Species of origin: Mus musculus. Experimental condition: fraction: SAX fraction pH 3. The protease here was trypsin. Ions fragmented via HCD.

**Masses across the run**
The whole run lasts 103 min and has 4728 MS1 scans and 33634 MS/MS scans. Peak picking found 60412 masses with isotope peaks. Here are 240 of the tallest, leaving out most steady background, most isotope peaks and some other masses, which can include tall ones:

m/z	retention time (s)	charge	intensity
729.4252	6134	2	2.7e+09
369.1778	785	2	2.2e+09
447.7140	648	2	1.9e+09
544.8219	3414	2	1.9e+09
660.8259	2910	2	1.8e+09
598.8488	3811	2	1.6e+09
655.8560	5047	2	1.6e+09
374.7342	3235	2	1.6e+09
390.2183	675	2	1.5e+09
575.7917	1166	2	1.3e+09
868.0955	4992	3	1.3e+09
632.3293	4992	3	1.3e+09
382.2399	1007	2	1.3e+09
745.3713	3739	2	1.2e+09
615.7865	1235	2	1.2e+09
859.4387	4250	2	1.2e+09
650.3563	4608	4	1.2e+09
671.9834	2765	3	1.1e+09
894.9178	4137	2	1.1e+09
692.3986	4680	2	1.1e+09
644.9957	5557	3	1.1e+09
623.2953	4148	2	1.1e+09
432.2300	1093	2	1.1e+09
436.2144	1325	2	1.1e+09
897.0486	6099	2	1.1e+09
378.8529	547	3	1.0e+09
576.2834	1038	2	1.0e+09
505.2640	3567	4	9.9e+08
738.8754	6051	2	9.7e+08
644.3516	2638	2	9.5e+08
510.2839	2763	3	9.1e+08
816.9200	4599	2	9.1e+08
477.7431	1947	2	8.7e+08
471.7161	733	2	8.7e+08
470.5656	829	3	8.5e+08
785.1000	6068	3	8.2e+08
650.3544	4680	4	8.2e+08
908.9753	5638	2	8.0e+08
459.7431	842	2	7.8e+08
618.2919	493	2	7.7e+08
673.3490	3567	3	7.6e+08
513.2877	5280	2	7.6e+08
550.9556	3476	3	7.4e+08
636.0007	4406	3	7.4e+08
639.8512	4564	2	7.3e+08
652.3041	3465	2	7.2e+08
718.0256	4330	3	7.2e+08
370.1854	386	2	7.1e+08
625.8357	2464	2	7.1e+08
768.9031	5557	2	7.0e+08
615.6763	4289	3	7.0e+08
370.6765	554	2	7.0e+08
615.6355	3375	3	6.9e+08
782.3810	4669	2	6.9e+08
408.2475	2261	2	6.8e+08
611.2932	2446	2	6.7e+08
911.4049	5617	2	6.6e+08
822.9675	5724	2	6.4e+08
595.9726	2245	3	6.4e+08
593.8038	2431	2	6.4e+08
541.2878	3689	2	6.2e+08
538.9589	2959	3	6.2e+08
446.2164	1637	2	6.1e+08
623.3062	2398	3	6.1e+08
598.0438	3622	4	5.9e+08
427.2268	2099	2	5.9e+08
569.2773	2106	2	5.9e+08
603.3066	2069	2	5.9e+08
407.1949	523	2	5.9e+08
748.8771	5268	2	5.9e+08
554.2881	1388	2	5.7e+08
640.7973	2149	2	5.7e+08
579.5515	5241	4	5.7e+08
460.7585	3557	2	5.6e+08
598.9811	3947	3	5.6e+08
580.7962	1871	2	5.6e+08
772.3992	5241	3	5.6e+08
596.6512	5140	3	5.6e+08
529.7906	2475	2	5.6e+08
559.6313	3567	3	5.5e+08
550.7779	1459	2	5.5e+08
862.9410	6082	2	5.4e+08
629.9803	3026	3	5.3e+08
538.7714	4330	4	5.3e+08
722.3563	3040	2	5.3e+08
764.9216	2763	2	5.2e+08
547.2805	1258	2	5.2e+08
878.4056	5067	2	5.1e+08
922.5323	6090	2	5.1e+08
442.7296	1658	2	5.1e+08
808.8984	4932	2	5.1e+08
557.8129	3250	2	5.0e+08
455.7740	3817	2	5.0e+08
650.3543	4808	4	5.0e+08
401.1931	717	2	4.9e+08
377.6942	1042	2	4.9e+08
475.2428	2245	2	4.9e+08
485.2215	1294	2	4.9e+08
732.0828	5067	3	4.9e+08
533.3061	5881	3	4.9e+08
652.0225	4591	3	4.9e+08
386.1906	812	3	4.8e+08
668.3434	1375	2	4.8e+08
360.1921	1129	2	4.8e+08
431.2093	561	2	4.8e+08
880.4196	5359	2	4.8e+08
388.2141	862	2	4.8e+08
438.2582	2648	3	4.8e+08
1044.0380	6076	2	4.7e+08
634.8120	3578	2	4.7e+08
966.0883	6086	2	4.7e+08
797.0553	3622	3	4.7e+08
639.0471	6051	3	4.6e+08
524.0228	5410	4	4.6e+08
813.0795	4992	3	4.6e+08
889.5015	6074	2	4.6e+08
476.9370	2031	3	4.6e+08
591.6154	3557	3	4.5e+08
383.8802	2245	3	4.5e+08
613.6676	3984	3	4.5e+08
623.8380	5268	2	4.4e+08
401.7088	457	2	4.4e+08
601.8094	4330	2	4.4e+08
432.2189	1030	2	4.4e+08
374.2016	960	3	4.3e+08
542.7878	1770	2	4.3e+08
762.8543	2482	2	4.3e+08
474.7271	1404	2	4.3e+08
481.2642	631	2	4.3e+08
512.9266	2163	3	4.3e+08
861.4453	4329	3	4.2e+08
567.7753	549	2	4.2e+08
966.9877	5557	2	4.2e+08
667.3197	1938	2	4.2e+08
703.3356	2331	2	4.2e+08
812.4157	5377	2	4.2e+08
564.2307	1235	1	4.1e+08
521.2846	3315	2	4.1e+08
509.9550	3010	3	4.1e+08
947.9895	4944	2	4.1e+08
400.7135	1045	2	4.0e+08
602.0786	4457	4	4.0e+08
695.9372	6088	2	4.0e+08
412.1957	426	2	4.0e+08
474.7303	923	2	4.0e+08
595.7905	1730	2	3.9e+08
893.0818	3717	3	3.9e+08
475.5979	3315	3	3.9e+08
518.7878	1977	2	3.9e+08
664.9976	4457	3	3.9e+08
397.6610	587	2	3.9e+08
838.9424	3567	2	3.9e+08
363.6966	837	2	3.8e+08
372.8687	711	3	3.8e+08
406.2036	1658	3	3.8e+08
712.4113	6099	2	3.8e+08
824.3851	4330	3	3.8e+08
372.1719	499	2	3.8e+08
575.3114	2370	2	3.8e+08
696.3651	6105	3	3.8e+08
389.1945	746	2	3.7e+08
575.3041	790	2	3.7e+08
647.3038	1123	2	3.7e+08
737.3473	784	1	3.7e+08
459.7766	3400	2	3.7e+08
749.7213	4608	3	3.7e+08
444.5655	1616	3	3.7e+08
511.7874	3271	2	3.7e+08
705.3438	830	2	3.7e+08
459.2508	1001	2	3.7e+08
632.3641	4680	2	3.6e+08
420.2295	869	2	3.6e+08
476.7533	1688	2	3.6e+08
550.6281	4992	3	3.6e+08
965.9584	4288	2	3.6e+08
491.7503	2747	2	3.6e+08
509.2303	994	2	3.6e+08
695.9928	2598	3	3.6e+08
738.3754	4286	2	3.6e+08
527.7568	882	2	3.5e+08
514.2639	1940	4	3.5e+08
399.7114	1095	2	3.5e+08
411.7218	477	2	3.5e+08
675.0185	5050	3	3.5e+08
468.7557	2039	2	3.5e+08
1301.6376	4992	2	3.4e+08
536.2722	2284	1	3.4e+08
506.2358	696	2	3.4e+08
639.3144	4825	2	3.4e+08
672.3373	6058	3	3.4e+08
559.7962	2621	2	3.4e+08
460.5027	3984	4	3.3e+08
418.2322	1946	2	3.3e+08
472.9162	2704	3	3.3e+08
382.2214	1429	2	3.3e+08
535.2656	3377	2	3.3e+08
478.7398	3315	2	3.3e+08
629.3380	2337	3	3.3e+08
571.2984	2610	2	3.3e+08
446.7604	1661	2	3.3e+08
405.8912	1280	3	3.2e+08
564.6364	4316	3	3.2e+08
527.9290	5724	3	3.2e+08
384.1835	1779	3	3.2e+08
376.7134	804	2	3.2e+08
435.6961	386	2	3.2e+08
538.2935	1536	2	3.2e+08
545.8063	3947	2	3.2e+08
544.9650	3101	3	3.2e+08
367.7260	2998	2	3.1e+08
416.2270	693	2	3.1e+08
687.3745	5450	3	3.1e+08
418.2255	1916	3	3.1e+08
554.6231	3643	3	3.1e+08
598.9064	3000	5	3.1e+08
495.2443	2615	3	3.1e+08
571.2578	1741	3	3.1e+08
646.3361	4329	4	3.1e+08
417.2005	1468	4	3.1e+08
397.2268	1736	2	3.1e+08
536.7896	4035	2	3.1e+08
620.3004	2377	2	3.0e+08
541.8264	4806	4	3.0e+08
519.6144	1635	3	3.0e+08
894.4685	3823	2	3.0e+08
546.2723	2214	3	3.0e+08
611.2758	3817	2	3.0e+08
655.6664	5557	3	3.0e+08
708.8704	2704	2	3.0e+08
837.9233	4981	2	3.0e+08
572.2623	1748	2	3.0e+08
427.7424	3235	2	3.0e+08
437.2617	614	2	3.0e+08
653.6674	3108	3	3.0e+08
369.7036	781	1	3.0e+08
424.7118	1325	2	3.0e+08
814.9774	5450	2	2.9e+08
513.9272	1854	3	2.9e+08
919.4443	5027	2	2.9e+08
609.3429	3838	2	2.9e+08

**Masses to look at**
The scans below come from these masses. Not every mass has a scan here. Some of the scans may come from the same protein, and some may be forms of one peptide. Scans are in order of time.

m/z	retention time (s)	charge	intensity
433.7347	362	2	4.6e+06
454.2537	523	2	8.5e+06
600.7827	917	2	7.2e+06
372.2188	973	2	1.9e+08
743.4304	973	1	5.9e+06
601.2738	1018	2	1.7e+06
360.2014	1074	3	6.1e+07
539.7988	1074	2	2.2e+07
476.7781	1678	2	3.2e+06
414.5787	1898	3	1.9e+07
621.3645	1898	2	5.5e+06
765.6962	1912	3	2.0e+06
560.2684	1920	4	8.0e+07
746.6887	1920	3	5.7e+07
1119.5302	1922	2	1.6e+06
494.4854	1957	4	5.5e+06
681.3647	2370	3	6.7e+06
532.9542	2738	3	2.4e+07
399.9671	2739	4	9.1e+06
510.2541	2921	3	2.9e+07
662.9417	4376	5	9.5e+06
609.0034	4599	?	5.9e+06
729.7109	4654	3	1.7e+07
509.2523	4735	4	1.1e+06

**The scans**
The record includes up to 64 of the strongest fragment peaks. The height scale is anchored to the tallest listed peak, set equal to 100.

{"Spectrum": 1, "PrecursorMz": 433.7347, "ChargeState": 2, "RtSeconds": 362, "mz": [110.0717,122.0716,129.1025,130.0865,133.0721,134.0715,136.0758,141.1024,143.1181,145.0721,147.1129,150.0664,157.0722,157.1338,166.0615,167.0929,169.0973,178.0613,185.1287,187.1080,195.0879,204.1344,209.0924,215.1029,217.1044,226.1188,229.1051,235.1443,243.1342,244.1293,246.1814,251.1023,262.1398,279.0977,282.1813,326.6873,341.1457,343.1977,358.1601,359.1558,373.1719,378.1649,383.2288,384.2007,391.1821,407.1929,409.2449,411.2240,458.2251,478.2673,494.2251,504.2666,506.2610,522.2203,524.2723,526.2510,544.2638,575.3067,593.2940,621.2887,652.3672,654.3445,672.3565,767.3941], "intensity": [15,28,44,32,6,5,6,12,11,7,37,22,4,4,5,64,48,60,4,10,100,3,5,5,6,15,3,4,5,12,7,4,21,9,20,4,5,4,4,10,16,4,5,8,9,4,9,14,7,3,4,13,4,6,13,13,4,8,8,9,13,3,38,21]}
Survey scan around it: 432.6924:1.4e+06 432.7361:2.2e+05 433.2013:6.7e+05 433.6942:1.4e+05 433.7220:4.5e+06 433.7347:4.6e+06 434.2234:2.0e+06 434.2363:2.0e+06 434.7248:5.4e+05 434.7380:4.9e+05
Fragment matches:
147.1129 → y1
246.1814 → y2
409.2449 → y3
524.2723 → y4
652.3672 → y5
326.6873 → y5(2+)
767.3941 → y6
384.2007 → y6(2+)
215.1029 → b2
343.1977 → b3
458.2251 → b4
621.2887 → b5
129.1025 → y1-18
130.0865 → y1-17
506.2610 → y4-18
187.1080 → a2
593.2940 → a5
359.1558 → internal DKD
378.1649 → internal DYV
407.1929 → internal KDY
522.2203 → internal DKDY
136.0758 → Imm-Y
First choice: VDKDYVK
Confidence: confident
From: Sphingosine-1-phosphate lyase 1 (Sgpl1, Q8R0X7)
Apparently also in the isolation window: GHPALEDK/2 at m/z 433.72, with b2 195.0879, y2 262.1398, y3 391.1821, y4 504.2666, y5 575.3067, y6 672.3565

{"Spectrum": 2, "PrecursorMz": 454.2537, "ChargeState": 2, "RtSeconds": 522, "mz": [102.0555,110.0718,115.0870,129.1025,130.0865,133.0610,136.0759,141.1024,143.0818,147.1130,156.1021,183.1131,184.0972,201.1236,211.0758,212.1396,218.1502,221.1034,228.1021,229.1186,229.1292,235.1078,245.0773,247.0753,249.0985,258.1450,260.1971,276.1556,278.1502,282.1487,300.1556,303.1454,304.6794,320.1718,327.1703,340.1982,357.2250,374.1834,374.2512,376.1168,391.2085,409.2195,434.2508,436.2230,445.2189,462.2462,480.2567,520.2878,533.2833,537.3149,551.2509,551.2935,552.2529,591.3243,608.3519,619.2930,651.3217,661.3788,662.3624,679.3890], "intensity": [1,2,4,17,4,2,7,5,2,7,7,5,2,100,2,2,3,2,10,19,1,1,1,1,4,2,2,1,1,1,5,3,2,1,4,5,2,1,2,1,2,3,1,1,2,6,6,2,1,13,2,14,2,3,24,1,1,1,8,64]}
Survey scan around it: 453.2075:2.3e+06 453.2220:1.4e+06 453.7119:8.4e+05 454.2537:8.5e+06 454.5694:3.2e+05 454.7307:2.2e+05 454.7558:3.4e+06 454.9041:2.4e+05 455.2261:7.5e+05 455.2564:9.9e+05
Fragment matches:
147.1130 → y1
218.1502 → y2
374.2512 → y3
537.3149 → y4
608.3519 → y5
304.6794 → y5(2+)
679.3890 → y6
340.1982 → y6(2+)
229.1186 → b2
300.1556 → b3
129.1025 → y1-18
130.0865 → y1-17
357.2250 → y3-17
520.2878 → y4-17
591.3243 → y5-17
662.3624 → y6-17
282.1487 → b3-18
201.1236 → a2
115.0870 → internal AA-28
143.0818 → internal AA
235.1078 → internal AY
320.1718 → internal YR
391.2085 → internal AYR
462.2462 → internal AAYR
136.0759 → Imm-Y
First choice: DIAAYRAK
Confidence: confident
From: High mobility group protein B1 (Hmgb1, P63158) (or a close relative)

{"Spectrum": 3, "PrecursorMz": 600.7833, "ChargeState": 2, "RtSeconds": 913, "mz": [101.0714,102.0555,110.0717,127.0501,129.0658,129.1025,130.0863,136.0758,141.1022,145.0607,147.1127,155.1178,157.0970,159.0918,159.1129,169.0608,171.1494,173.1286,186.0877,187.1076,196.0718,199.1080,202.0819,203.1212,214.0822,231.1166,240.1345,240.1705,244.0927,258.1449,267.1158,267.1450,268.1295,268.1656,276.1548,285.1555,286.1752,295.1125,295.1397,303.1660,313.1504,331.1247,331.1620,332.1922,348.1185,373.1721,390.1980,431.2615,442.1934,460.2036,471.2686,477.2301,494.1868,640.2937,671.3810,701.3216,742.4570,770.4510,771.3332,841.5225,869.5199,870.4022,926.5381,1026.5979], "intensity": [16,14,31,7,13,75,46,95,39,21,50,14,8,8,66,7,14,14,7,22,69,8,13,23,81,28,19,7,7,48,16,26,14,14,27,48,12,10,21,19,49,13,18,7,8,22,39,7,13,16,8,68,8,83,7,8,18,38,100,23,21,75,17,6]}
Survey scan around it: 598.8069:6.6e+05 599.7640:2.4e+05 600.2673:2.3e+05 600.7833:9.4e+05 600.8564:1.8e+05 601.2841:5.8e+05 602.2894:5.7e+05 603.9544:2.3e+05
Fragment matches:
147.1127 → y1
276.1548 → y2
390.1980 → y3
477.2301 → y4
640.2937 → y5
771.3332 → y6
870.4022 → y7
145.0607 → b2
331.1620 → b4
129.1025 → y1-18
130.0863 → y1-17
258.1449 → y2-18
373.1721 → y3-17
460.2036 → y4-17
127.0501 → b2-18
214.0822 → b3-18
313.1504 → b4-18
303.1660 → a4
159.1129 → internal SV-28
187.1076 → internal SV
202.0819 → internal SN
203.1212 → internal VM-28
231.1166 → internal VM
244.0927 → internal NE
267.1158 → internal MY-28
268.1656 → internal SVV-18
286.1752 → internal SVV
295.1125 → internal MY
331.1247 → internal SNE
494.1868 → internal YSNE
102.0555 → Imm-E
136.0758 → Imm-Y
First choice: GSSVVMYSNEK
Confidence: confident
From: Sphingosine-1-phosphate lyase 1 (Sgpl1, Q8R0X7)

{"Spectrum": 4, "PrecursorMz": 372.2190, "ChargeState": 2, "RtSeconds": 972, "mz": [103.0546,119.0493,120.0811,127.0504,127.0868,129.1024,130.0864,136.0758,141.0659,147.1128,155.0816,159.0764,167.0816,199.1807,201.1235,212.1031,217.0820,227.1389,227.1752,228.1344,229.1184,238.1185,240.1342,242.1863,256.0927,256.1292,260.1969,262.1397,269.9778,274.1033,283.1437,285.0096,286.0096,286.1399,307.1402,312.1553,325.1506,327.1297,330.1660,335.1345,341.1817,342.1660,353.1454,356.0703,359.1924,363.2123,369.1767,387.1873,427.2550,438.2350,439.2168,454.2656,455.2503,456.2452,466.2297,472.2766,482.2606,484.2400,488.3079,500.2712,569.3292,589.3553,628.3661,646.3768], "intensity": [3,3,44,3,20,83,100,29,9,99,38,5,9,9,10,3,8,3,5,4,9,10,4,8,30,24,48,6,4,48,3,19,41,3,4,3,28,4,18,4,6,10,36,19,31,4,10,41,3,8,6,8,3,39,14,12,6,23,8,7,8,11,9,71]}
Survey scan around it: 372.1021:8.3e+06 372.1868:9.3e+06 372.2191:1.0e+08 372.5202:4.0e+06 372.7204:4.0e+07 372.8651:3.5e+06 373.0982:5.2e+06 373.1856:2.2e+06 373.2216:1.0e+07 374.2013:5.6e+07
Fragment matches:
147.1128 → y1
260.1969 → y2
488.3079 → y4
589.3553 → y5
646.3768 → y6
155.0816 → b2
256.1292 → b3
484.2400 → b5
129.1024 → y1-18
130.0864 → y1-17
242.1863 → y2-18
628.3661 → y6-18
238.1185 → b3-18
353.1454 → b4-18
466.2297 → b5-18
127.0868 → a2
228.1344 → a3
456.2452 → a5
363.2123 → parent-18(2+)
141.0659 → internal GT-18
159.0764 → internal GT
199.1807 → internal LL-28
201.1235 → internal DL-28
217.0820 → internal TD
227.1752 → internal LL
229.1184 → internal DL
256.0927 → internal GTD-18
274.1033 → internal GTD
312.1553 → internal TDL-18
330.1660 → internal TDL
387.1873 → internal GTDL
First choice: PGTDLLK
Confidence: confident
From: Sphingosine-1-phosphate lyase 1 (Sgpl1, Q8R0X7)

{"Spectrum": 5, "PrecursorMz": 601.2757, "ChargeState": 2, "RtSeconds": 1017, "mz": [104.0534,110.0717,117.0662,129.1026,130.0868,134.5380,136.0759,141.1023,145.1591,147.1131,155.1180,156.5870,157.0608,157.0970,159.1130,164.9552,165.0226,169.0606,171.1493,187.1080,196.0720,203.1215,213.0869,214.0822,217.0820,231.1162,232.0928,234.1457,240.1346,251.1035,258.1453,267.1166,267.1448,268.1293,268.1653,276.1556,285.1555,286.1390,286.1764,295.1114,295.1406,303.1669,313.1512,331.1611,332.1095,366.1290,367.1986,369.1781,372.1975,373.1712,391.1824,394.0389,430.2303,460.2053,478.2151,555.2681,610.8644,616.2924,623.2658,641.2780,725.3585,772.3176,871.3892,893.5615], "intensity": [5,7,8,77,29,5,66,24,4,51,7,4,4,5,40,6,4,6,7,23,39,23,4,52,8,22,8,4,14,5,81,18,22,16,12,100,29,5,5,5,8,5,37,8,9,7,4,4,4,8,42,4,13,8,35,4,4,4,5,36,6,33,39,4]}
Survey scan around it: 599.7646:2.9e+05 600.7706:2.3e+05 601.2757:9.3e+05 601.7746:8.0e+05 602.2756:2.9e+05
Relative to scan 3, this peptide measures about 0.98 Da heavier. Shared peaks include scan 3's b4, y1 and y2. Shifted by that mass: scan 3's y3 to 391.1824, y4 to 478.2151, y5 to 641.2780, y6 to 772.3176, y7 to 871.3892.
Fragment matches:
147.1131 → y1
276.1556 → y2
391.1824 → y3
478.2151 → y4
641.2780 → y5
772.3176 → y6
871.3892 → y7
232.0928 → b3
331.1611 → b4
430.2303 → b5
129.1026 → y1-18
130.0868 → y1-17
258.1453 → y2-18
373.1712 → y3-18
460.2053 → y4-18
623.2658 → y5-18
214.0822 → b3-18
313.1512 → b4-18
117.0662 → a2
303.1669 → a4
159.1130 → internal SV-28
187.1080 → internal SV
203.1215 → internal VM-28
231.1162 → internal VM
251.1035 → internal YS
267.1166 → internal MY-28
268.1653 → internal SVV-18
286.1764 → internal SVV
295.1114 → internal MY
332.1095 → internal SN[+0.9840]E
366.1290 → internal YSN[+0.9840]
104.0534 → Imm-M
136.0759 → Imm-Y
First choice: GSSVVMYSN[+0.9840]EK
Confidence: confident
From: Sphingosine-1-phosphate lyase 1 (Sgpl1, Q8R0X7)

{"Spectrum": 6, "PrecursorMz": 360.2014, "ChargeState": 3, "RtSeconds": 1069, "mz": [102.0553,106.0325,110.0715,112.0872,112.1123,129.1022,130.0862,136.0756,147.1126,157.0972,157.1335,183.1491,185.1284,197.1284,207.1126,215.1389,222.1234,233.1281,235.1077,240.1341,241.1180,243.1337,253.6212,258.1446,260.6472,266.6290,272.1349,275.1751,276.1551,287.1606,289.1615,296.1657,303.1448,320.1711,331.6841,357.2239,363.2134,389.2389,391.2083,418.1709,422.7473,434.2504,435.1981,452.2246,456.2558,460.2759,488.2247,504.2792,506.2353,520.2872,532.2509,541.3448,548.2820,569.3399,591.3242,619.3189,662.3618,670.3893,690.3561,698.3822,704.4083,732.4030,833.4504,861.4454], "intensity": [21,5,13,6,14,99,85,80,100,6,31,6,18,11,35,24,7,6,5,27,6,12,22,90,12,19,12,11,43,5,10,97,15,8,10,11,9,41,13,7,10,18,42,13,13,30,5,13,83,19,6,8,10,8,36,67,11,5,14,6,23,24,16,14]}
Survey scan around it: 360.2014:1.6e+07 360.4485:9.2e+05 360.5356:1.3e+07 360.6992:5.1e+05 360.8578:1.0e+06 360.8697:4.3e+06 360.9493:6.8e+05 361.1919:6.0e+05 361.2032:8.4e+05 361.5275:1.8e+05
Fragment matches:
147.1126 → y1
276.1551 → y2
389.2389 → y3
460.2759 → y4
422.7473 → y7(2+)
504.2792 → y8(2+)
235.1077 → b2
391.2083 → b3
506.2353 → b4
253.6212 → b4(2+)
619.3189 → b5
690.3561 → b6
129.1022 → y1-18
130.0862 → y1-17
258.1446 → y2-18
488.2247 → b4-18
207.1126 → a2
363.2134 → a3
591.3242 → a5
662.3618 → a6
157.1335 → internal LA-28
185.1284 → internal LA
215.1389 → internal LE-28
243.1337 → internal LE
272.1349 → internal RD
320.1711 → internal YR
435.1981 → internal YRD
456.2558 → internal RDLA
548.2820 → internal YRDL
102.0553 → Imm-E
112.0872 → Imm-R-17
136.0756 → Imm-Y
First choice: AYRDLALEK
Confidence: confident
From: Sphingosine-1-phosphate lyase 1 (Sgpl1, Q8R0X7)

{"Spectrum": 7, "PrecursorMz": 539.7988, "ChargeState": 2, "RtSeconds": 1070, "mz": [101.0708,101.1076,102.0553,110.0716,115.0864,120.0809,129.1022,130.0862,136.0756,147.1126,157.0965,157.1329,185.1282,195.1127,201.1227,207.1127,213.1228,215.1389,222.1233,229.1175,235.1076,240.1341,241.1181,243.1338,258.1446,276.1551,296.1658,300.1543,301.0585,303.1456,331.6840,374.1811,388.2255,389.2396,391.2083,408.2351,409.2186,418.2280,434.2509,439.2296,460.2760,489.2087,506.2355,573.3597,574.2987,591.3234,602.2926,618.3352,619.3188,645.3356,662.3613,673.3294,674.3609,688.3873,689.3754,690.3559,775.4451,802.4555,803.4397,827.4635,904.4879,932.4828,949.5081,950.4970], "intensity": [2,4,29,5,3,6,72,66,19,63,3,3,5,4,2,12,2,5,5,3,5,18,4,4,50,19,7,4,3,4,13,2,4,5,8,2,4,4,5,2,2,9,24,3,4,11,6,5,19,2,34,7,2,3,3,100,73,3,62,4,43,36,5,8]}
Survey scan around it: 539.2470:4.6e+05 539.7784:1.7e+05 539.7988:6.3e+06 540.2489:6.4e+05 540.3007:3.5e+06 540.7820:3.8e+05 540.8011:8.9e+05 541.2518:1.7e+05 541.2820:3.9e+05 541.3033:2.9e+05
Same neutral mass as scan 6, at another charge and at about the same time. Shared peaks include scan 6's b3, b4, b5, b6, y1, y2, y3 and y4.
Fragment matches:
147.1126 → y1
276.1551 → y2
389.2396 → y3
460.2760 → y4
573.3597 → y5
688.3873 → y6
235.1076 → b2
391.2083 → b3
506.2355 → b4
619.3188 → b5
690.3559 → b6
803.4397 → b7
932.4828 → b8
129.1022 → y1-18
130.0862 → y1-17
258.1446 → y2-18
827.4635 → y7-17
374.1811 → b3-17
489.2087 → b4-17
602.2926 → b5-17
673.3294 → b6-17
207.1127 → a2
591.3234 → a5
662.3613 → a6
775.4451 → a7
904.4879 → a8
157.1329 → internal LA-28
185.1282 → internal LA
201.1227 → internal DL-28
215.1389 → internal LE-28
229.1175 → internal DL
243.1338 → internal LE
300.1543 → internal DLA
101.1076 → Imm-K
102.0553 → Imm-E
136.0756 → Imm-Y
First choice: AYRDLALEK
Confidence: confident
From: Sphingosine-1-phosphate lyase 1 (Sgpl1, Q8R0X7)

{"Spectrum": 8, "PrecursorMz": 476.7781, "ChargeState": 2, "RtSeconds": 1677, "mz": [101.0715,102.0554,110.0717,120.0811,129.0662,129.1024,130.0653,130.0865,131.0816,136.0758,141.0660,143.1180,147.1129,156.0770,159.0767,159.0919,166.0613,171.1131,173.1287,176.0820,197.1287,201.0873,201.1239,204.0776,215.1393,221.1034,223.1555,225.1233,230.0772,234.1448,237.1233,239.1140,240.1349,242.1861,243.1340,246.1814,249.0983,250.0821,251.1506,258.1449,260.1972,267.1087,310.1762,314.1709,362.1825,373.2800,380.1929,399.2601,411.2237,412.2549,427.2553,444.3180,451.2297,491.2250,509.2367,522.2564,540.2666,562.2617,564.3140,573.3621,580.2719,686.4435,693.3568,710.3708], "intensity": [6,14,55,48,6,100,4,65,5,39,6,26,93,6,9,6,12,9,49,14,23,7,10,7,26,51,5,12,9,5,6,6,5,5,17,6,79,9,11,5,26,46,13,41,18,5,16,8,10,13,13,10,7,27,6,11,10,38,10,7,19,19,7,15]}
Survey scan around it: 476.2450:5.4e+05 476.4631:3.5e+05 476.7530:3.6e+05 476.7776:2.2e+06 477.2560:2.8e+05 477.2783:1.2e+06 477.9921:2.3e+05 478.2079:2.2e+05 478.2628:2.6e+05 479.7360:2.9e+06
Fragment matches:
147.1129 → y1
260.1972 → y2
373.2800 → y3
444.3180 → y4
573.3621 → y5
686.4435 → y6
412.2549 → y7(2+)
267.1087 → b2
380.1929 → b3
509.2367 → b4
580.2719 → b5
693.3568 → b6
129.1024 → y1-18
130.0865 → y1-17
242.1861 → y2-18
249.0983 → b2-18
362.1825 → b3-18
491.2250 → b4-18
562.2617 → b5-18
102.0554 → a1
239.1140 → a2
201.0873 → internal EA
215.1393 → internal LE-28
223.1555 → internal HL-28
225.1233 → internal LE-18
243.1340 → internal LE
251.1506 → internal HL
314.1709 → internal LEA
427.2553 → internal LEAL
451.2297 → internal HLEA
110.0717 → Imm-H
First choice: EHLEALLK
Confidence: confident
From: Conserved oligomeric Golgi complex subunit 6 (Cog6, Q8R3I3)

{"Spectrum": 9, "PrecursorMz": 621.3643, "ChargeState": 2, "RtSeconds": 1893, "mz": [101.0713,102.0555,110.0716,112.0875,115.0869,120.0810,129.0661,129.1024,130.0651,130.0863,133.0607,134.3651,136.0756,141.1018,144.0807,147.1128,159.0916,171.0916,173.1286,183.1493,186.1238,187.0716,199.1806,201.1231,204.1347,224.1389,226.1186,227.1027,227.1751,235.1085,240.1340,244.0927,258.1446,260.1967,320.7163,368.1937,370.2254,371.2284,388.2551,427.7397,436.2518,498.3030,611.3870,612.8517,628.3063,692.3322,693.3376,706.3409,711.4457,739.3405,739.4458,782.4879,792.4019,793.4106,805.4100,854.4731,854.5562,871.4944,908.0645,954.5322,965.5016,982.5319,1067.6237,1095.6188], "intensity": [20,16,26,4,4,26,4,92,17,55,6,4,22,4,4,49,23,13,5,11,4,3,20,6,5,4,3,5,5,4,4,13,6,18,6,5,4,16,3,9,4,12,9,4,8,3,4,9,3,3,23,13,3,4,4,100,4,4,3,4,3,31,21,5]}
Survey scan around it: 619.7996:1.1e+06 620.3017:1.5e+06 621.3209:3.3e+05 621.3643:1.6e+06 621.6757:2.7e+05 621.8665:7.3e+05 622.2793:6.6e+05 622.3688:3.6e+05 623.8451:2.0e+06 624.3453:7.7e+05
Fragment matches:
147.1128 → y1
260.1967 → y2
388.2551 → y3
227.1751 → b2
498.3030 → b4
611.3870 → b5
739.4458 → b6
370.2254 → b6(2+)
854.4731 → b7
427.7397 → b7(2+)
982.5319 → b8
1095.6188 → b9
129.1024 → y1-18
130.0863 → y1-17
371.2284 → y3-17
965.5016 → b8-17
199.1806 → a2
711.4457 → a6
954.5322 → a8
1067.6237 → a9
612.8517 → parent-17(2+)
244.0927 → internal QD
101.0713 → Imm-Q
112.0875 → Imm-R-17
First choice: LIRDLQDQLK
Confidence: confident
From: Golgi membrane protein 1 (Golm1, Q91XA2)

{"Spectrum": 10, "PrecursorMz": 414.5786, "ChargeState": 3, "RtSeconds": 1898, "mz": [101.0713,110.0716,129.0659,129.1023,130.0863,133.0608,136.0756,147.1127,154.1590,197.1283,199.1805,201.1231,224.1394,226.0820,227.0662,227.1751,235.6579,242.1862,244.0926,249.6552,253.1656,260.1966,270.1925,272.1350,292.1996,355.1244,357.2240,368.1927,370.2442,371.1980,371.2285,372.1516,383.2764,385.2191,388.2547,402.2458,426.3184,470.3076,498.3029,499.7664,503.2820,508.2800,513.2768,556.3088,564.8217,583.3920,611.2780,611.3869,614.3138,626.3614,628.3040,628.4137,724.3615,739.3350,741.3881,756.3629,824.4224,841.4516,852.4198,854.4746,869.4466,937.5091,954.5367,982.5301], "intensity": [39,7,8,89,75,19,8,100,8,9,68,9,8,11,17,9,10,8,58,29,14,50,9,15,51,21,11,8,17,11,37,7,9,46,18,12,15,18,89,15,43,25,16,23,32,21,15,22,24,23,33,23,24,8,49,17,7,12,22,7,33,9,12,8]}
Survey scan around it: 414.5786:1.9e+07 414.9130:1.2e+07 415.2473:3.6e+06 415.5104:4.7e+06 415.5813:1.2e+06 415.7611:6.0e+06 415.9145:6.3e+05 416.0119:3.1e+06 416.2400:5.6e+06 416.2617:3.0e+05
The same neutral mass as scan 9, in a different charge state and at about the same time. Recurring here: scan 9's b2, b4, b5, b7, b8, y1, y2 and y3.
Fragment matches:
147.1127 → y1
260.1966 → y2
388.2547 → y3
503.2820 → y4
508.2800 → y8(2+)
564.8217 → y9(2+)
227.1751 → b2
383.2764 → b3
498.3029 → b4
249.6552 → b4(2+)
611.3869 → b5
854.4746 → b7
982.5301 → b8
129.1023 → y1-18
130.0863 → y1-17
242.1862 → y2-18
370.2442 → y3-18
371.2285 → y3-17
614.3138 → y5-17
499.7664 → y8-17(2+)
556.3088 → y9-17(2+)
199.1805 → a2
470.3076 → a4
583.3920 → a5
954.5367 → a8
244.0926 → internal QD
270.1925 → internal IR
272.1350 → internal RD
372.1516 → internal QDQ
385.2191 → internal IRD
513.2768 → internal RDLQ
101.0713 → Imm-Q
First choice: LIRDLQDQLK
Confidence: confident
From: Golgi membrane protein 1 (Golm1, Q91XA2)

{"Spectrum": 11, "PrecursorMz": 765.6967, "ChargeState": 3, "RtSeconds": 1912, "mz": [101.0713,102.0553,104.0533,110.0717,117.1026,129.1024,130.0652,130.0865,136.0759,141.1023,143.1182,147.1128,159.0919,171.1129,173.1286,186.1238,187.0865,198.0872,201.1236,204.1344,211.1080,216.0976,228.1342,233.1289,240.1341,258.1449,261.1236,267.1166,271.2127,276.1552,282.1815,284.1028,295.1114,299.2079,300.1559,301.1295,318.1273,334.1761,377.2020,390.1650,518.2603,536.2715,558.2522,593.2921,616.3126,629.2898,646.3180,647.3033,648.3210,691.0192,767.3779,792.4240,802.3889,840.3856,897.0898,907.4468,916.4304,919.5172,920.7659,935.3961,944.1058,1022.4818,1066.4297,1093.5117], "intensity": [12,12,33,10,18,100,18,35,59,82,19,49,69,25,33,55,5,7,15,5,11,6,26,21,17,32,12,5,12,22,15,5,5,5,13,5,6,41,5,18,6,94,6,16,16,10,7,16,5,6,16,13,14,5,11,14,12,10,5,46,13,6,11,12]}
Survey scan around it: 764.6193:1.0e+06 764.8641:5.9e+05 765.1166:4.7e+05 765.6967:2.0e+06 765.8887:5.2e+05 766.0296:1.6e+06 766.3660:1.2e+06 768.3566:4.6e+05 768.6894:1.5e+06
Fragment matches:
147.1128 → y1
276.1552 → y2
536.2715 → y4
792.4240 → y6
907.4468 → y7
1022.4818 → y8
1093.5117 → y9
840.3856 → y14(2+)
186.1238 → b1
299.2079 → b2
616.3126 → b5
802.3889 → b6
916.4304 → b7
129.1024 → y1-18
130.0865 → y1-17
258.1449 → y2-18
211.1080 → y3-18(2+)
518.2603 → y4-18
646.3180 → y5-18
647.3033 → y5-17
282.1815 → b2-17
141.1023 → b2-18(2+)
271.2127 → a2
143.1182 → internal LG-28
171.1129 → internal LG
198.0872 → internal NT-18
216.0976 → internal NT
233.1289 → internal PY-28
261.1236 → internal PY
300.1559 → internal LGE
301.1295 → internal WN
318.1273 → internal MW
390.1650 → internal PYE
101.0713 → Imm-Q
102.0553 → Imm-E
104.0533 → Imm-M
136.0759 → Imm-Y
159.0919 → Imm-W
First choice: [+57.0215]-KLGEMWNNTAADDKQPYEK
Confidence: possible
Runners-up: K[+57.0215]LGEMWNNTAADDKQPYEK (unlikely)
The peaks do not settle the modification site.
From: High mobility group protein B1 (Hmgb1, P63158), if the peptide is right

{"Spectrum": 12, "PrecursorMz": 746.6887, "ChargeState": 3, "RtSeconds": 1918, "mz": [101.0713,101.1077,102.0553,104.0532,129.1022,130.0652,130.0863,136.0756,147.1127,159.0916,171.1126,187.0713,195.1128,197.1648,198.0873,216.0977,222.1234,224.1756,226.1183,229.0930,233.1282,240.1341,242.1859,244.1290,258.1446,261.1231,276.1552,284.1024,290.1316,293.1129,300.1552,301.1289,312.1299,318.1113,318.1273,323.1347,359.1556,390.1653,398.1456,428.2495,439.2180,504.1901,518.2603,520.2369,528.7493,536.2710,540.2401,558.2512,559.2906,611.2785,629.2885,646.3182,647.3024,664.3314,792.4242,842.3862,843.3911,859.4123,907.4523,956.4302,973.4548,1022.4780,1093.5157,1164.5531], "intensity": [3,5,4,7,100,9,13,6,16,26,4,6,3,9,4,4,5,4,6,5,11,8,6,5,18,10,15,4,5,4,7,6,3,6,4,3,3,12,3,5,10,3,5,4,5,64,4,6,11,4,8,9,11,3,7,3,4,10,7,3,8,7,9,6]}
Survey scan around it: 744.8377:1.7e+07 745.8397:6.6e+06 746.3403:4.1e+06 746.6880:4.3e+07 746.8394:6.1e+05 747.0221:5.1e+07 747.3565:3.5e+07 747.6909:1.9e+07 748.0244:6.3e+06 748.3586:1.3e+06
Fragment matches:
147.1127 → y1
276.1552 → y2
439.2180 → y3
536.2710 → y4
664.3314 → y5
792.4242 → y6
907.4523 → y7
1022.4780 → y8
1093.5157 → y9
1164.5531 → y10
242.1859 → b2
428.2495 → b4
559.2906 → b5
859.4123 → b7
973.4548 → b8
129.1022 → y1-18
130.0863 → y1-17
258.1446 → y2-18
518.2603 → y4-18
646.3182 → y5-18
647.3024 → y5-17
224.1756 → b2-18
842.3862 → b7-17
956.4302 → b8-17
528.7493 → b9-18(2+)
101.1077 → a1
171.1126 → internal LG
187.0713 → internal GE
198.0873 → internal NT-18
216.0977 → internal NT
226.1183 → internal QP
229.0930 → internal NN
233.1282 → internal PY-28
244.1290 → internal DK
261.1231 → internal PY
290.1316 → internal MW-28
293.1129 → internal YE
300.1552 → internal LGE
301.1289 → internal WN
318.1113 → internal GEM
318.1273 → internal MW
359.1556 → internal DDK
390.1653 → internal PYE
504.1901 → internal GEMW
101.0713 → Imm-Q
102.0553 → Imm-E
104.0532 → Imm-M
136.0756 → Imm-Y
159.0916 → Imm-W
First choice: KLGEMWNNTAADDKQPYEK
Confidence: confident
From: High mobility group protein B1 (Hmgb1, P63158)

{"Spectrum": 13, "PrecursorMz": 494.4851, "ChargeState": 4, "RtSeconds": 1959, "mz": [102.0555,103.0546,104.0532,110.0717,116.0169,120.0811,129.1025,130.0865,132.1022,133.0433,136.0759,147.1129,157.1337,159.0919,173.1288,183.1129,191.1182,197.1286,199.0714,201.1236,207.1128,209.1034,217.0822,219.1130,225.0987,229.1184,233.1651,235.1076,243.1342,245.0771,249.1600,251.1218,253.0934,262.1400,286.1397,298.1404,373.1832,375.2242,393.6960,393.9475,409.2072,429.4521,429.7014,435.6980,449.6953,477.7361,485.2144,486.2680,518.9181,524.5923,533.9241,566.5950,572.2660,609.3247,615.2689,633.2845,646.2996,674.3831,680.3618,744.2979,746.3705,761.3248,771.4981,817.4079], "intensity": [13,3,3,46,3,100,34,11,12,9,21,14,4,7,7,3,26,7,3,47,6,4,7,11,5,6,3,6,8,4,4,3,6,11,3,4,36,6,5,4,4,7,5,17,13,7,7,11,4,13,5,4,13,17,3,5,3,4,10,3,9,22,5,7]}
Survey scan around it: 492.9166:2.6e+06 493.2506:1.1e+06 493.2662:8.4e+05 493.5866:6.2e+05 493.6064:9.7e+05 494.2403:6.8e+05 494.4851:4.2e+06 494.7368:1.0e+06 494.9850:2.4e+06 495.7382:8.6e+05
Fragment matches:
132.1022 → y1
373.1832 → b3
486.2680 → b4
646.2996 → b5
761.3248 → b6
449.6953 → b7(2+)
485.2144 → b8(2+)
533.9241 → b13(3+)
572.2660 → b14(3+)
243.1342 → y2-18
744.2979 → b6-17
102.0555 → Imm-E
110.0717 → Imm-H
133.0433 → Imm-C(cam)
First choice: RTDLC[+57.0215]DHALHRSHDEL
Confidence: confident
From: Protein canopy homolog 2 (Cnpy2, Q9QXT0)

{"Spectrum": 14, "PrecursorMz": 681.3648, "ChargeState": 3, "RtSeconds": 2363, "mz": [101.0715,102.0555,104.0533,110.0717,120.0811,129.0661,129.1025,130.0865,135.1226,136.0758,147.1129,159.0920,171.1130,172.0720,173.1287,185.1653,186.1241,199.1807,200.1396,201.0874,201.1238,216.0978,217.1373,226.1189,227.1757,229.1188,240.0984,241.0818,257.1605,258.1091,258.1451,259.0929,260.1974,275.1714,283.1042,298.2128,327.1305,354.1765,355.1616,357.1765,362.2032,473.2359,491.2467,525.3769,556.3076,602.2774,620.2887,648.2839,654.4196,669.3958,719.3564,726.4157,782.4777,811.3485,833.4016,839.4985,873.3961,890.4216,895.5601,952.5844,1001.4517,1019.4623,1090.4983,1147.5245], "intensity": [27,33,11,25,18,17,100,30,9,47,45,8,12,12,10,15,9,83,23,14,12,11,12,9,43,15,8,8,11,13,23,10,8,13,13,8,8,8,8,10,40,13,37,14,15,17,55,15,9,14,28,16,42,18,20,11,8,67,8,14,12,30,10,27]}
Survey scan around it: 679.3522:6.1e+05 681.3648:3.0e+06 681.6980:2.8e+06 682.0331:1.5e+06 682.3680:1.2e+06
Fragment matches:
147.1129 → y1
275.1714 → y2
362.2032 → y3
491.2467 → y4
620.2887 → y5
719.3564 → y6
833.4016 → y7
890.4216 → y8
1019.4623 → y9
1090.4983 → y10
1147.5245 → y11
227.1757 → b2
298.2128 → b3
525.3769 → b5
654.4196 → b6
782.4777 → b7
895.5601 → b8
952.5844 → b9
129.1025 → y1-18
130.0865 → y1-17
257.1605 → y2-18
258.1451 → y2-17
473.2359 → y4-18
602.2774 → y5-18
873.3961 → y8-17
1001.4517 → y9-18
199.1807 → a2
129.0661 → internal GA
171.1130 → internal LG
172.0720 → internal GN
200.1396 → internal AK
201.0874 → internal AE
201.1238 → internal VE-28
216.0978 → internal SQ
229.1188 → internal VE
240.0984 → internal EQ-18
241.0818 → internal EE-18
258.1091 → internal EQ
259.0929 → internal EE
357.1765 → internal VEQ
101.0715 → Imm-Q
102.0555 → Imm-E
First choice: LLAKVEQLGAEGNVEESQK
Confidence: confident
From: Putative RNA-binding protein Luc7-like 2 (Luc7l2, Q7TNC4)

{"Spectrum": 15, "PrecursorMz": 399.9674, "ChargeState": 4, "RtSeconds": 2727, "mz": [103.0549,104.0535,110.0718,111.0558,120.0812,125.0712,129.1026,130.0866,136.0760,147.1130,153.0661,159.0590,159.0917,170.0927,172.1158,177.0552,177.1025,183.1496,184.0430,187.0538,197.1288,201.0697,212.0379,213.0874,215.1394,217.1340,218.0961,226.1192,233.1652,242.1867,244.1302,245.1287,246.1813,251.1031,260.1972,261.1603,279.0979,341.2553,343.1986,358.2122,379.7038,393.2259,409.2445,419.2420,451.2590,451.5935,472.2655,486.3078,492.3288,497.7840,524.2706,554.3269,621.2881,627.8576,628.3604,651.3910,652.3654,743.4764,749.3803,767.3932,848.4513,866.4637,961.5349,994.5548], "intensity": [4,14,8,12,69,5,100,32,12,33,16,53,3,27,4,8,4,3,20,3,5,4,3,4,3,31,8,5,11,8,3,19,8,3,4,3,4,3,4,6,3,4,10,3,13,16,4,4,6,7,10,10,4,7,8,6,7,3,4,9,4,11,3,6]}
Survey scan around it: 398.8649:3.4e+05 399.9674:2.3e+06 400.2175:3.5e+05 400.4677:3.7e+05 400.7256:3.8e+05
Relative to scan 1, this peptide measures about 730.39 Da heavier. The peaks in common include that scan's y1, y2, y3, y4, y5 and y6.
Fragment matches:
147.1130 → y1
246.1813 → y2
409.2445 → y3
524.2706 → y4
652.3654 → y5
767.3932 → y6
866.4637 → y7
994.5548 → y8
497.7840 → y8(2+)
554.3269 → y9(2+)
627.8576 → y10(2+)
451.2590 → y11(3+)
129.1026 → y1-18
130.0866 → y1-17
749.3803 → y6-18
848.4513 → y7-18
218.0961 → a2
341.2553 → internal LKV
343.1986 → internal KVD
358.2122 → internal PFL
486.3078 → internal PFLK
104.0535 → Imm-M
120.0812 → Imm-F
136.0760 → Imm-Y
451.5935 → y11(3+) iso1
628.3604 → y10(2+) iso1
First choice: NMPFLKVDKDYVK
Confidence: confident
From: Sphingosine-1-phosphate lyase 1 (Sgpl1, Q8R0X7)

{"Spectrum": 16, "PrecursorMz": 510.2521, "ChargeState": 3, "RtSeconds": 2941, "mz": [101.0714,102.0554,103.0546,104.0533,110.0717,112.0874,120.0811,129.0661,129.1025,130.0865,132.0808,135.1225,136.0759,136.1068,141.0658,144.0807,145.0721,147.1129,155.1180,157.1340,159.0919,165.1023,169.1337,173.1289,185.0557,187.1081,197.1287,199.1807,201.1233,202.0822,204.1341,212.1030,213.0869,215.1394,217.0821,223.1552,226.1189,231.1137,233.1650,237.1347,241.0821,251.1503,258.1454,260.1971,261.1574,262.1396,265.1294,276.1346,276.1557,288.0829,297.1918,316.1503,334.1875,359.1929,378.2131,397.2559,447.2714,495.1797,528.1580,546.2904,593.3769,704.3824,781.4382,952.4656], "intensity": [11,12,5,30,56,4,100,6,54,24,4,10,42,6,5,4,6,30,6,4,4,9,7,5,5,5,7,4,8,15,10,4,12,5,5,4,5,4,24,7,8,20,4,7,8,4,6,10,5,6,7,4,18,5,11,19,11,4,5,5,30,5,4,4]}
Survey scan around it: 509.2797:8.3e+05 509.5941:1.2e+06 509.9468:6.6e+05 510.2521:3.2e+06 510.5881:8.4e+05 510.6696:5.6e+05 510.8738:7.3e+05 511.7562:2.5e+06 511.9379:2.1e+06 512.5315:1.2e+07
Fragment matches: none made
First choice: not identified

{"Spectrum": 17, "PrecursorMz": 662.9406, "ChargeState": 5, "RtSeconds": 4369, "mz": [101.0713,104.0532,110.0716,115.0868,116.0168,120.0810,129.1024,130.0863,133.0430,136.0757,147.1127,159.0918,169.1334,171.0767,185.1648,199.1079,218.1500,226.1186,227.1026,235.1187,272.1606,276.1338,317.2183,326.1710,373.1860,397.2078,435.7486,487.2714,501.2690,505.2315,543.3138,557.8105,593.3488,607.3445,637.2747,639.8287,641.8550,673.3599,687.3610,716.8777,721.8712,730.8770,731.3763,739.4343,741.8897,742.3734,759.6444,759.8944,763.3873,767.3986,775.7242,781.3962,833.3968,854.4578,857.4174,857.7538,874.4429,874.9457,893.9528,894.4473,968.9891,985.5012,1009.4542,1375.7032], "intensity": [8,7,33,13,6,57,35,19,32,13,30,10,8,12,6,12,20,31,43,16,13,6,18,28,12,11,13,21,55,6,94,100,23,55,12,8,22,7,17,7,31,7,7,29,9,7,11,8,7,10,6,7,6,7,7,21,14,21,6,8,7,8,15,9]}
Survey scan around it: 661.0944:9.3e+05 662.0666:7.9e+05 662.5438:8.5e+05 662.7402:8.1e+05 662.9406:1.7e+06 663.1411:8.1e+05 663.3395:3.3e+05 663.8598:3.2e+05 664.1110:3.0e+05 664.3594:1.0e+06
Fragment matches:
147.1127 → y1
218.1500 → y2
317.2183 → y3
543.3138 → y5
272.1606 → y5(2+)
739.4343 → y7
854.4578 → y8
985.5012 → y9
639.8287 → y12(2+)
1375.7032 → y13
874.4429 → y16(2+)
435.7486 → b8(2+)
501.2690 → b9(2+)
557.8105 → b10(2+)
607.3445 → b11(2+)
687.3610 → b12(2+)
730.8770 → b13(2+)
781.3962 → b14(2+)
893.9528 → b16(2+)
742.3734 → b20(3+)
857.4174 → b23(3+)
129.1024 → y1-18
130.0863 → y1-17
721.8712 → b13-18(2+)
199.1079 → internal TP
226.1186 → internal PQ
227.1026 → internal PE
235.1187 → internal PH
276.1338 → internal QF
326.1710 → internal VPE
373.1860 → internal PQF
397.2078 → internal PEVA
637.2747 → internal PHGVMD
101.0713 → Imm-Q
104.0532 → Imm-M
110.0716 → Imm-H
120.0810 → Imm-F
133.0430 → Imm-C(cam)
731.3763 → b13(2+) iso1
857.7538 → b23(3+) iso1
874.9457 → y16(2+) iso1
894.4473 → b16(2+) iso1
First choice: RAISRNTAMLVC[+57.0215]STPQFPHGVMDPVPEVAK selected as M+2
Confidence: confident
From: Sphingosine-1-phosphate lyase 1 (Sgpl1, Q8R0X7)

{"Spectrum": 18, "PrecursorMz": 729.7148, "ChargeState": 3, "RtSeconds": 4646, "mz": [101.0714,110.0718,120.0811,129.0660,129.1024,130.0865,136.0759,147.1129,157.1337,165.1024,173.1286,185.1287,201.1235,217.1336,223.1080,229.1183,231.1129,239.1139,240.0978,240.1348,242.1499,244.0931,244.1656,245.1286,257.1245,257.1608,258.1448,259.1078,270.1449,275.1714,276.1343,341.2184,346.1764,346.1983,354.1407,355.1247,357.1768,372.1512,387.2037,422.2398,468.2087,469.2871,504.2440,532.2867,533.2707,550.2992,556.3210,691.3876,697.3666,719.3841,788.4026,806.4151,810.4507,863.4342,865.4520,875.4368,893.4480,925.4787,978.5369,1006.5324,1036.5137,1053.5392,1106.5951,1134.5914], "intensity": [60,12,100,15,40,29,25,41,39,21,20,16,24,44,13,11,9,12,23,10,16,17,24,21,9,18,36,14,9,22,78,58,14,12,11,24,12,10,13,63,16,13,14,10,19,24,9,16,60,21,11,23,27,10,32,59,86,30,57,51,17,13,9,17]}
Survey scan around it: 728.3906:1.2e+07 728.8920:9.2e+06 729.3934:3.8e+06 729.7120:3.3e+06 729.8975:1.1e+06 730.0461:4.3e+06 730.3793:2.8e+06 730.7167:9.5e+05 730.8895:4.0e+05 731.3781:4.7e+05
Fragment matches:
147.1129 → y1
275.1714 → y2
422.2398 → y3
550.2992 → y4
697.3666 → y5
810.4507 → y6
925.4787 → y7
1053.5392 → y8
185.1287 → b2
469.2871 → b4
556.3210 → b5
719.3841 → b6
806.4151 → b7
893.4480 → b8
1006.5324 → b9
1134.5914 → b10
129.1024 → y1-18
130.0865 → y1-17
257.1608 → y2-18
258.1448 → y2-17
532.2867 → y4-18
533.2707 → y4-17
1036.5137 → y8-17
788.4026 → b7-18
875.4368 → b8-18
157.1337 → a2
691.3876 → a6
865.4520 → a8
978.5369 → a9
1106.5951 → a10
173.1286 → internal SL-28
201.1235 → internal SL
229.1183 → internal DI
242.1499 → internal LQ
244.0931 → internal QD
257.1245 → internal QQ
276.1343 → internal FQ
357.1768 → internal QDI
372.1512 → internal QQD
504.2440 → internal QDIF
101.0714 → Imm-Q
120.0811 → Imm-F
136.0759 → Imm-Y
First choice: ALQRSYSSLQQDIFQFQK
Confidence: confident
From: Golgi membrane protein 1 (Golm1, Q91XA2)

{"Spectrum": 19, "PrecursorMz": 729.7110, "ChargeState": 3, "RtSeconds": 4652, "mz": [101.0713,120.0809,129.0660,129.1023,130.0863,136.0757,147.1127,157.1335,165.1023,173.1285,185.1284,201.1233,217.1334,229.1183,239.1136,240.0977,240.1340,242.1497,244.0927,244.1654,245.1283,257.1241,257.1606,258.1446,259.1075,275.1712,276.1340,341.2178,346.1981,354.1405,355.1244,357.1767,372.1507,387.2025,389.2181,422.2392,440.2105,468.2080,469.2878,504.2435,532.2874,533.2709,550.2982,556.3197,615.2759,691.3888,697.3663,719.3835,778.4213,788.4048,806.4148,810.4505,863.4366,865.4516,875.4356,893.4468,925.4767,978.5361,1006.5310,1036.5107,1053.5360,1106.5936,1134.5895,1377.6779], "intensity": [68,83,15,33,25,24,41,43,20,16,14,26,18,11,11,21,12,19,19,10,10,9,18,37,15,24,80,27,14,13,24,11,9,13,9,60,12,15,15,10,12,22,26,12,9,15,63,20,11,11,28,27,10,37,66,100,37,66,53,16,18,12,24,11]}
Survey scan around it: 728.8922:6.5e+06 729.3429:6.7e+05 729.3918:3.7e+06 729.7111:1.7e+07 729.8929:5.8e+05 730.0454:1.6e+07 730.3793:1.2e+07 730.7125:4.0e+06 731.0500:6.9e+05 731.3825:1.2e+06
Same precursor as scan 18 and at about the same time. Recurring here: that scan's y1, y2, y3, y4, y5, y6, y7 and y8.
Fragment matches:
147.1127 → y1
275.1712 → y2
422.2392 → y3
550.2982 → y4
697.3663 → y5
810.4505 → y6
925.4767 → y7
1053.5360 → y8
185.1284 → b2
469.2878 → b4
556.3197 → b5
719.3835 → b6
806.4148 → b7
893.4468 → b8
1006.5310 → b9
1134.5895 → b10
1377.6779 → b12
129.1023 → y1-18
130.0863 → y1-17
257.1606 → y2-18
258.1446 → y2-17
532.2874 → y4-18
533.2709 → y4-17
1036.5107 → y8-17
788.4048 → b7-18
875.4356 → b8-18
157.1335 → a2
691.3888 → a6
778.4213 → a7
865.4516 → a8
978.5361 → a9
1106.5936 → a10
173.1285 → internal SL-28
201.1233 → internal SL
229.1183 → internal DI
242.1497 → internal LQ
244.0927 → internal QD
257.1241 → internal QQ
276.1340 → internal FQ
357.1767 → internal QDI
372.1507 → internal QQD
389.2181 → internal IFQ
504.2435 → internal QDIF
101.0713 → Imm-Q
120.0809 → Imm-F
136.0757 → Imm-Y
First choice: ALQRSYSSLQQDIFQFQK
Confidence: confident
From: Golgi membrane protein 1 (Golm1, Q91XA2)

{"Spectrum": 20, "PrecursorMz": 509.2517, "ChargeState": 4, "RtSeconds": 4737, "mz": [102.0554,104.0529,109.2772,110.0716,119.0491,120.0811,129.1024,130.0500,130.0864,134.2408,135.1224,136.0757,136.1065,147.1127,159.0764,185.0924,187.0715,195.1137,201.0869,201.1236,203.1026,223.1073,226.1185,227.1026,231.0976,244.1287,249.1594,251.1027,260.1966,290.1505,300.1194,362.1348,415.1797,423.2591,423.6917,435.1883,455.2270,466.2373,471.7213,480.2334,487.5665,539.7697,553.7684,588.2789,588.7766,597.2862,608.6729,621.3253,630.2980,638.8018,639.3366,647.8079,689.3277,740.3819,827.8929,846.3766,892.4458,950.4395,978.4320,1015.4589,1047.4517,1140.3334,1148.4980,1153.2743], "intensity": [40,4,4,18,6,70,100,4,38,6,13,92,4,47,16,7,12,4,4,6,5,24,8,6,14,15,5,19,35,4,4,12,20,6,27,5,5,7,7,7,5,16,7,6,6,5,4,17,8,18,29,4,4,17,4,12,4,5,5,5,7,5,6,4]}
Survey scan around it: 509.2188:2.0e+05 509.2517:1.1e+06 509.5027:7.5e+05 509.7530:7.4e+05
Fragment matches:
147.1127 → y1
260.1966 → y2
423.2591 → y3
639.3366 → y5
740.3819 → y6
244.1287 → b2
846.3766 → b7
423.6917 → b7(2+)
480.2334 → b8(2+)
553.7684 → b9(2+)
597.2862 → b10(2+)
647.8079 → b11(2+)
129.1024 → y1-18
130.0864 → y1-17
621.3253 → y5-18
226.1185 → b2-18
227.1026 → b2-17
415.1797 → b7-17(2+)
471.7213 → b8-17(2+)
588.2789 → b10-18(2+)
588.7766 → b10-17(2+)
638.8018 → b11-18(2+)
689.3277 → b12-18(2+)
159.0764 → internal DA-28
185.0924 → internal TT-18
187.0715 → internal DA
201.0869 → internal AE
203.1026 → internal TT
223.1073 → internal SY-28
231.0976 → internal TE
251.1027 → internal SY
102.0554 → Imm-E
104.0529 → Imm-M
120.0811 → Imm-F
136.0757 → Imm-Y
First choice: KDAEMDRIFSTTESYLK
Confidence: confident
From: Nuclear cap-binding protein subunit 1 (Ncbp1, Q3UYV9)

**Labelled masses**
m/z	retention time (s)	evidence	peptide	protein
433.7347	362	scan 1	VDKDYVK	Sgpl1
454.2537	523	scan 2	DIAAYRAK	Hmgb1 (or a close relative)
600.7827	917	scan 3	GSSVVMYSNEK	Sgpl1
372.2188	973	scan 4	PGTDLLK	Sgpl1
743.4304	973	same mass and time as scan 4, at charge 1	PGTDLLK	Sgpl1
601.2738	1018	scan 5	GSSVVMYSN[+0.9840]EK	Sgpl1
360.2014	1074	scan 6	AYRDLALEK	Sgpl1
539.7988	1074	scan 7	AYRDLALEK	Sgpl1
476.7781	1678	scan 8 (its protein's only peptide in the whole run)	EHLEALLK	Cog6 (rests on one peptide)
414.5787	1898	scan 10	LIRDLQDQLK	Golm1
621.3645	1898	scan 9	LIRDLQDQLK	Golm1
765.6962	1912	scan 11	[+57.0215]-KLGEMWNNTAADDKQPYEK (uncertain)	Hmgb1, if the peptide is right
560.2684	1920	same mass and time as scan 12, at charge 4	KLGEMWNNTAADDKQPYEK	Hmgb1
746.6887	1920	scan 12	KLGEMWNNTAADDKQPYEK	Hmgb1
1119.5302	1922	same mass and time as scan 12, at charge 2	KLGEMWNNTAADDKQPYEK	Hmgb1
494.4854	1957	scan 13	RTDLC[+57.0215]DHALHRSHDEL	Cnpy2
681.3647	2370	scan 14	LLAKVEQLGAEGNVEESQK	Luc7l2
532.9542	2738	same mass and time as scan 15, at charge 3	NMPFLKVDKDYVK	Sgpl1
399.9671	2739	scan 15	NMPFLKVDKDYVK	Sgpl1
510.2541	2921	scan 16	unlabelled	-
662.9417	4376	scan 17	RAISRNTAMLVC[+57.0215]STPQFPHGVMDPVPEVAK selected as M+2	Sgpl1
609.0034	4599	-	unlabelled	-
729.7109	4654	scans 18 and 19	ALQRSYSSLQQDIFQFQK	Golm1
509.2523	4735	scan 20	KDAEMDRIFSTTESYLK	Ncbp1

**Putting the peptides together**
- Scans 1, 3, 4, 5, 6, 7, 15 and 17: 6 peptides of Sphingosine-1-phosphate lyase 1 (Sgpl1, Q8R0X7). These scans cover residues 2-8, 102-114, 220-228, 274-303 and 360-370 of its 568 residues.
- Scans 2 and 12: 2 peptides of High mobility group protein B1 (Hmgb1, P63158). These scans cover residues 128-146 and 158-165 of its 215 residues. 1 of the peptides could also come from a close relative. Scan 11 may belong here too.
- Scans 9, 10, 18 and 19: 2 peptides of Golgi membrane protein 1 (Golm1, Q91XA2). These scans cover residues 116-143 of its 393 residues.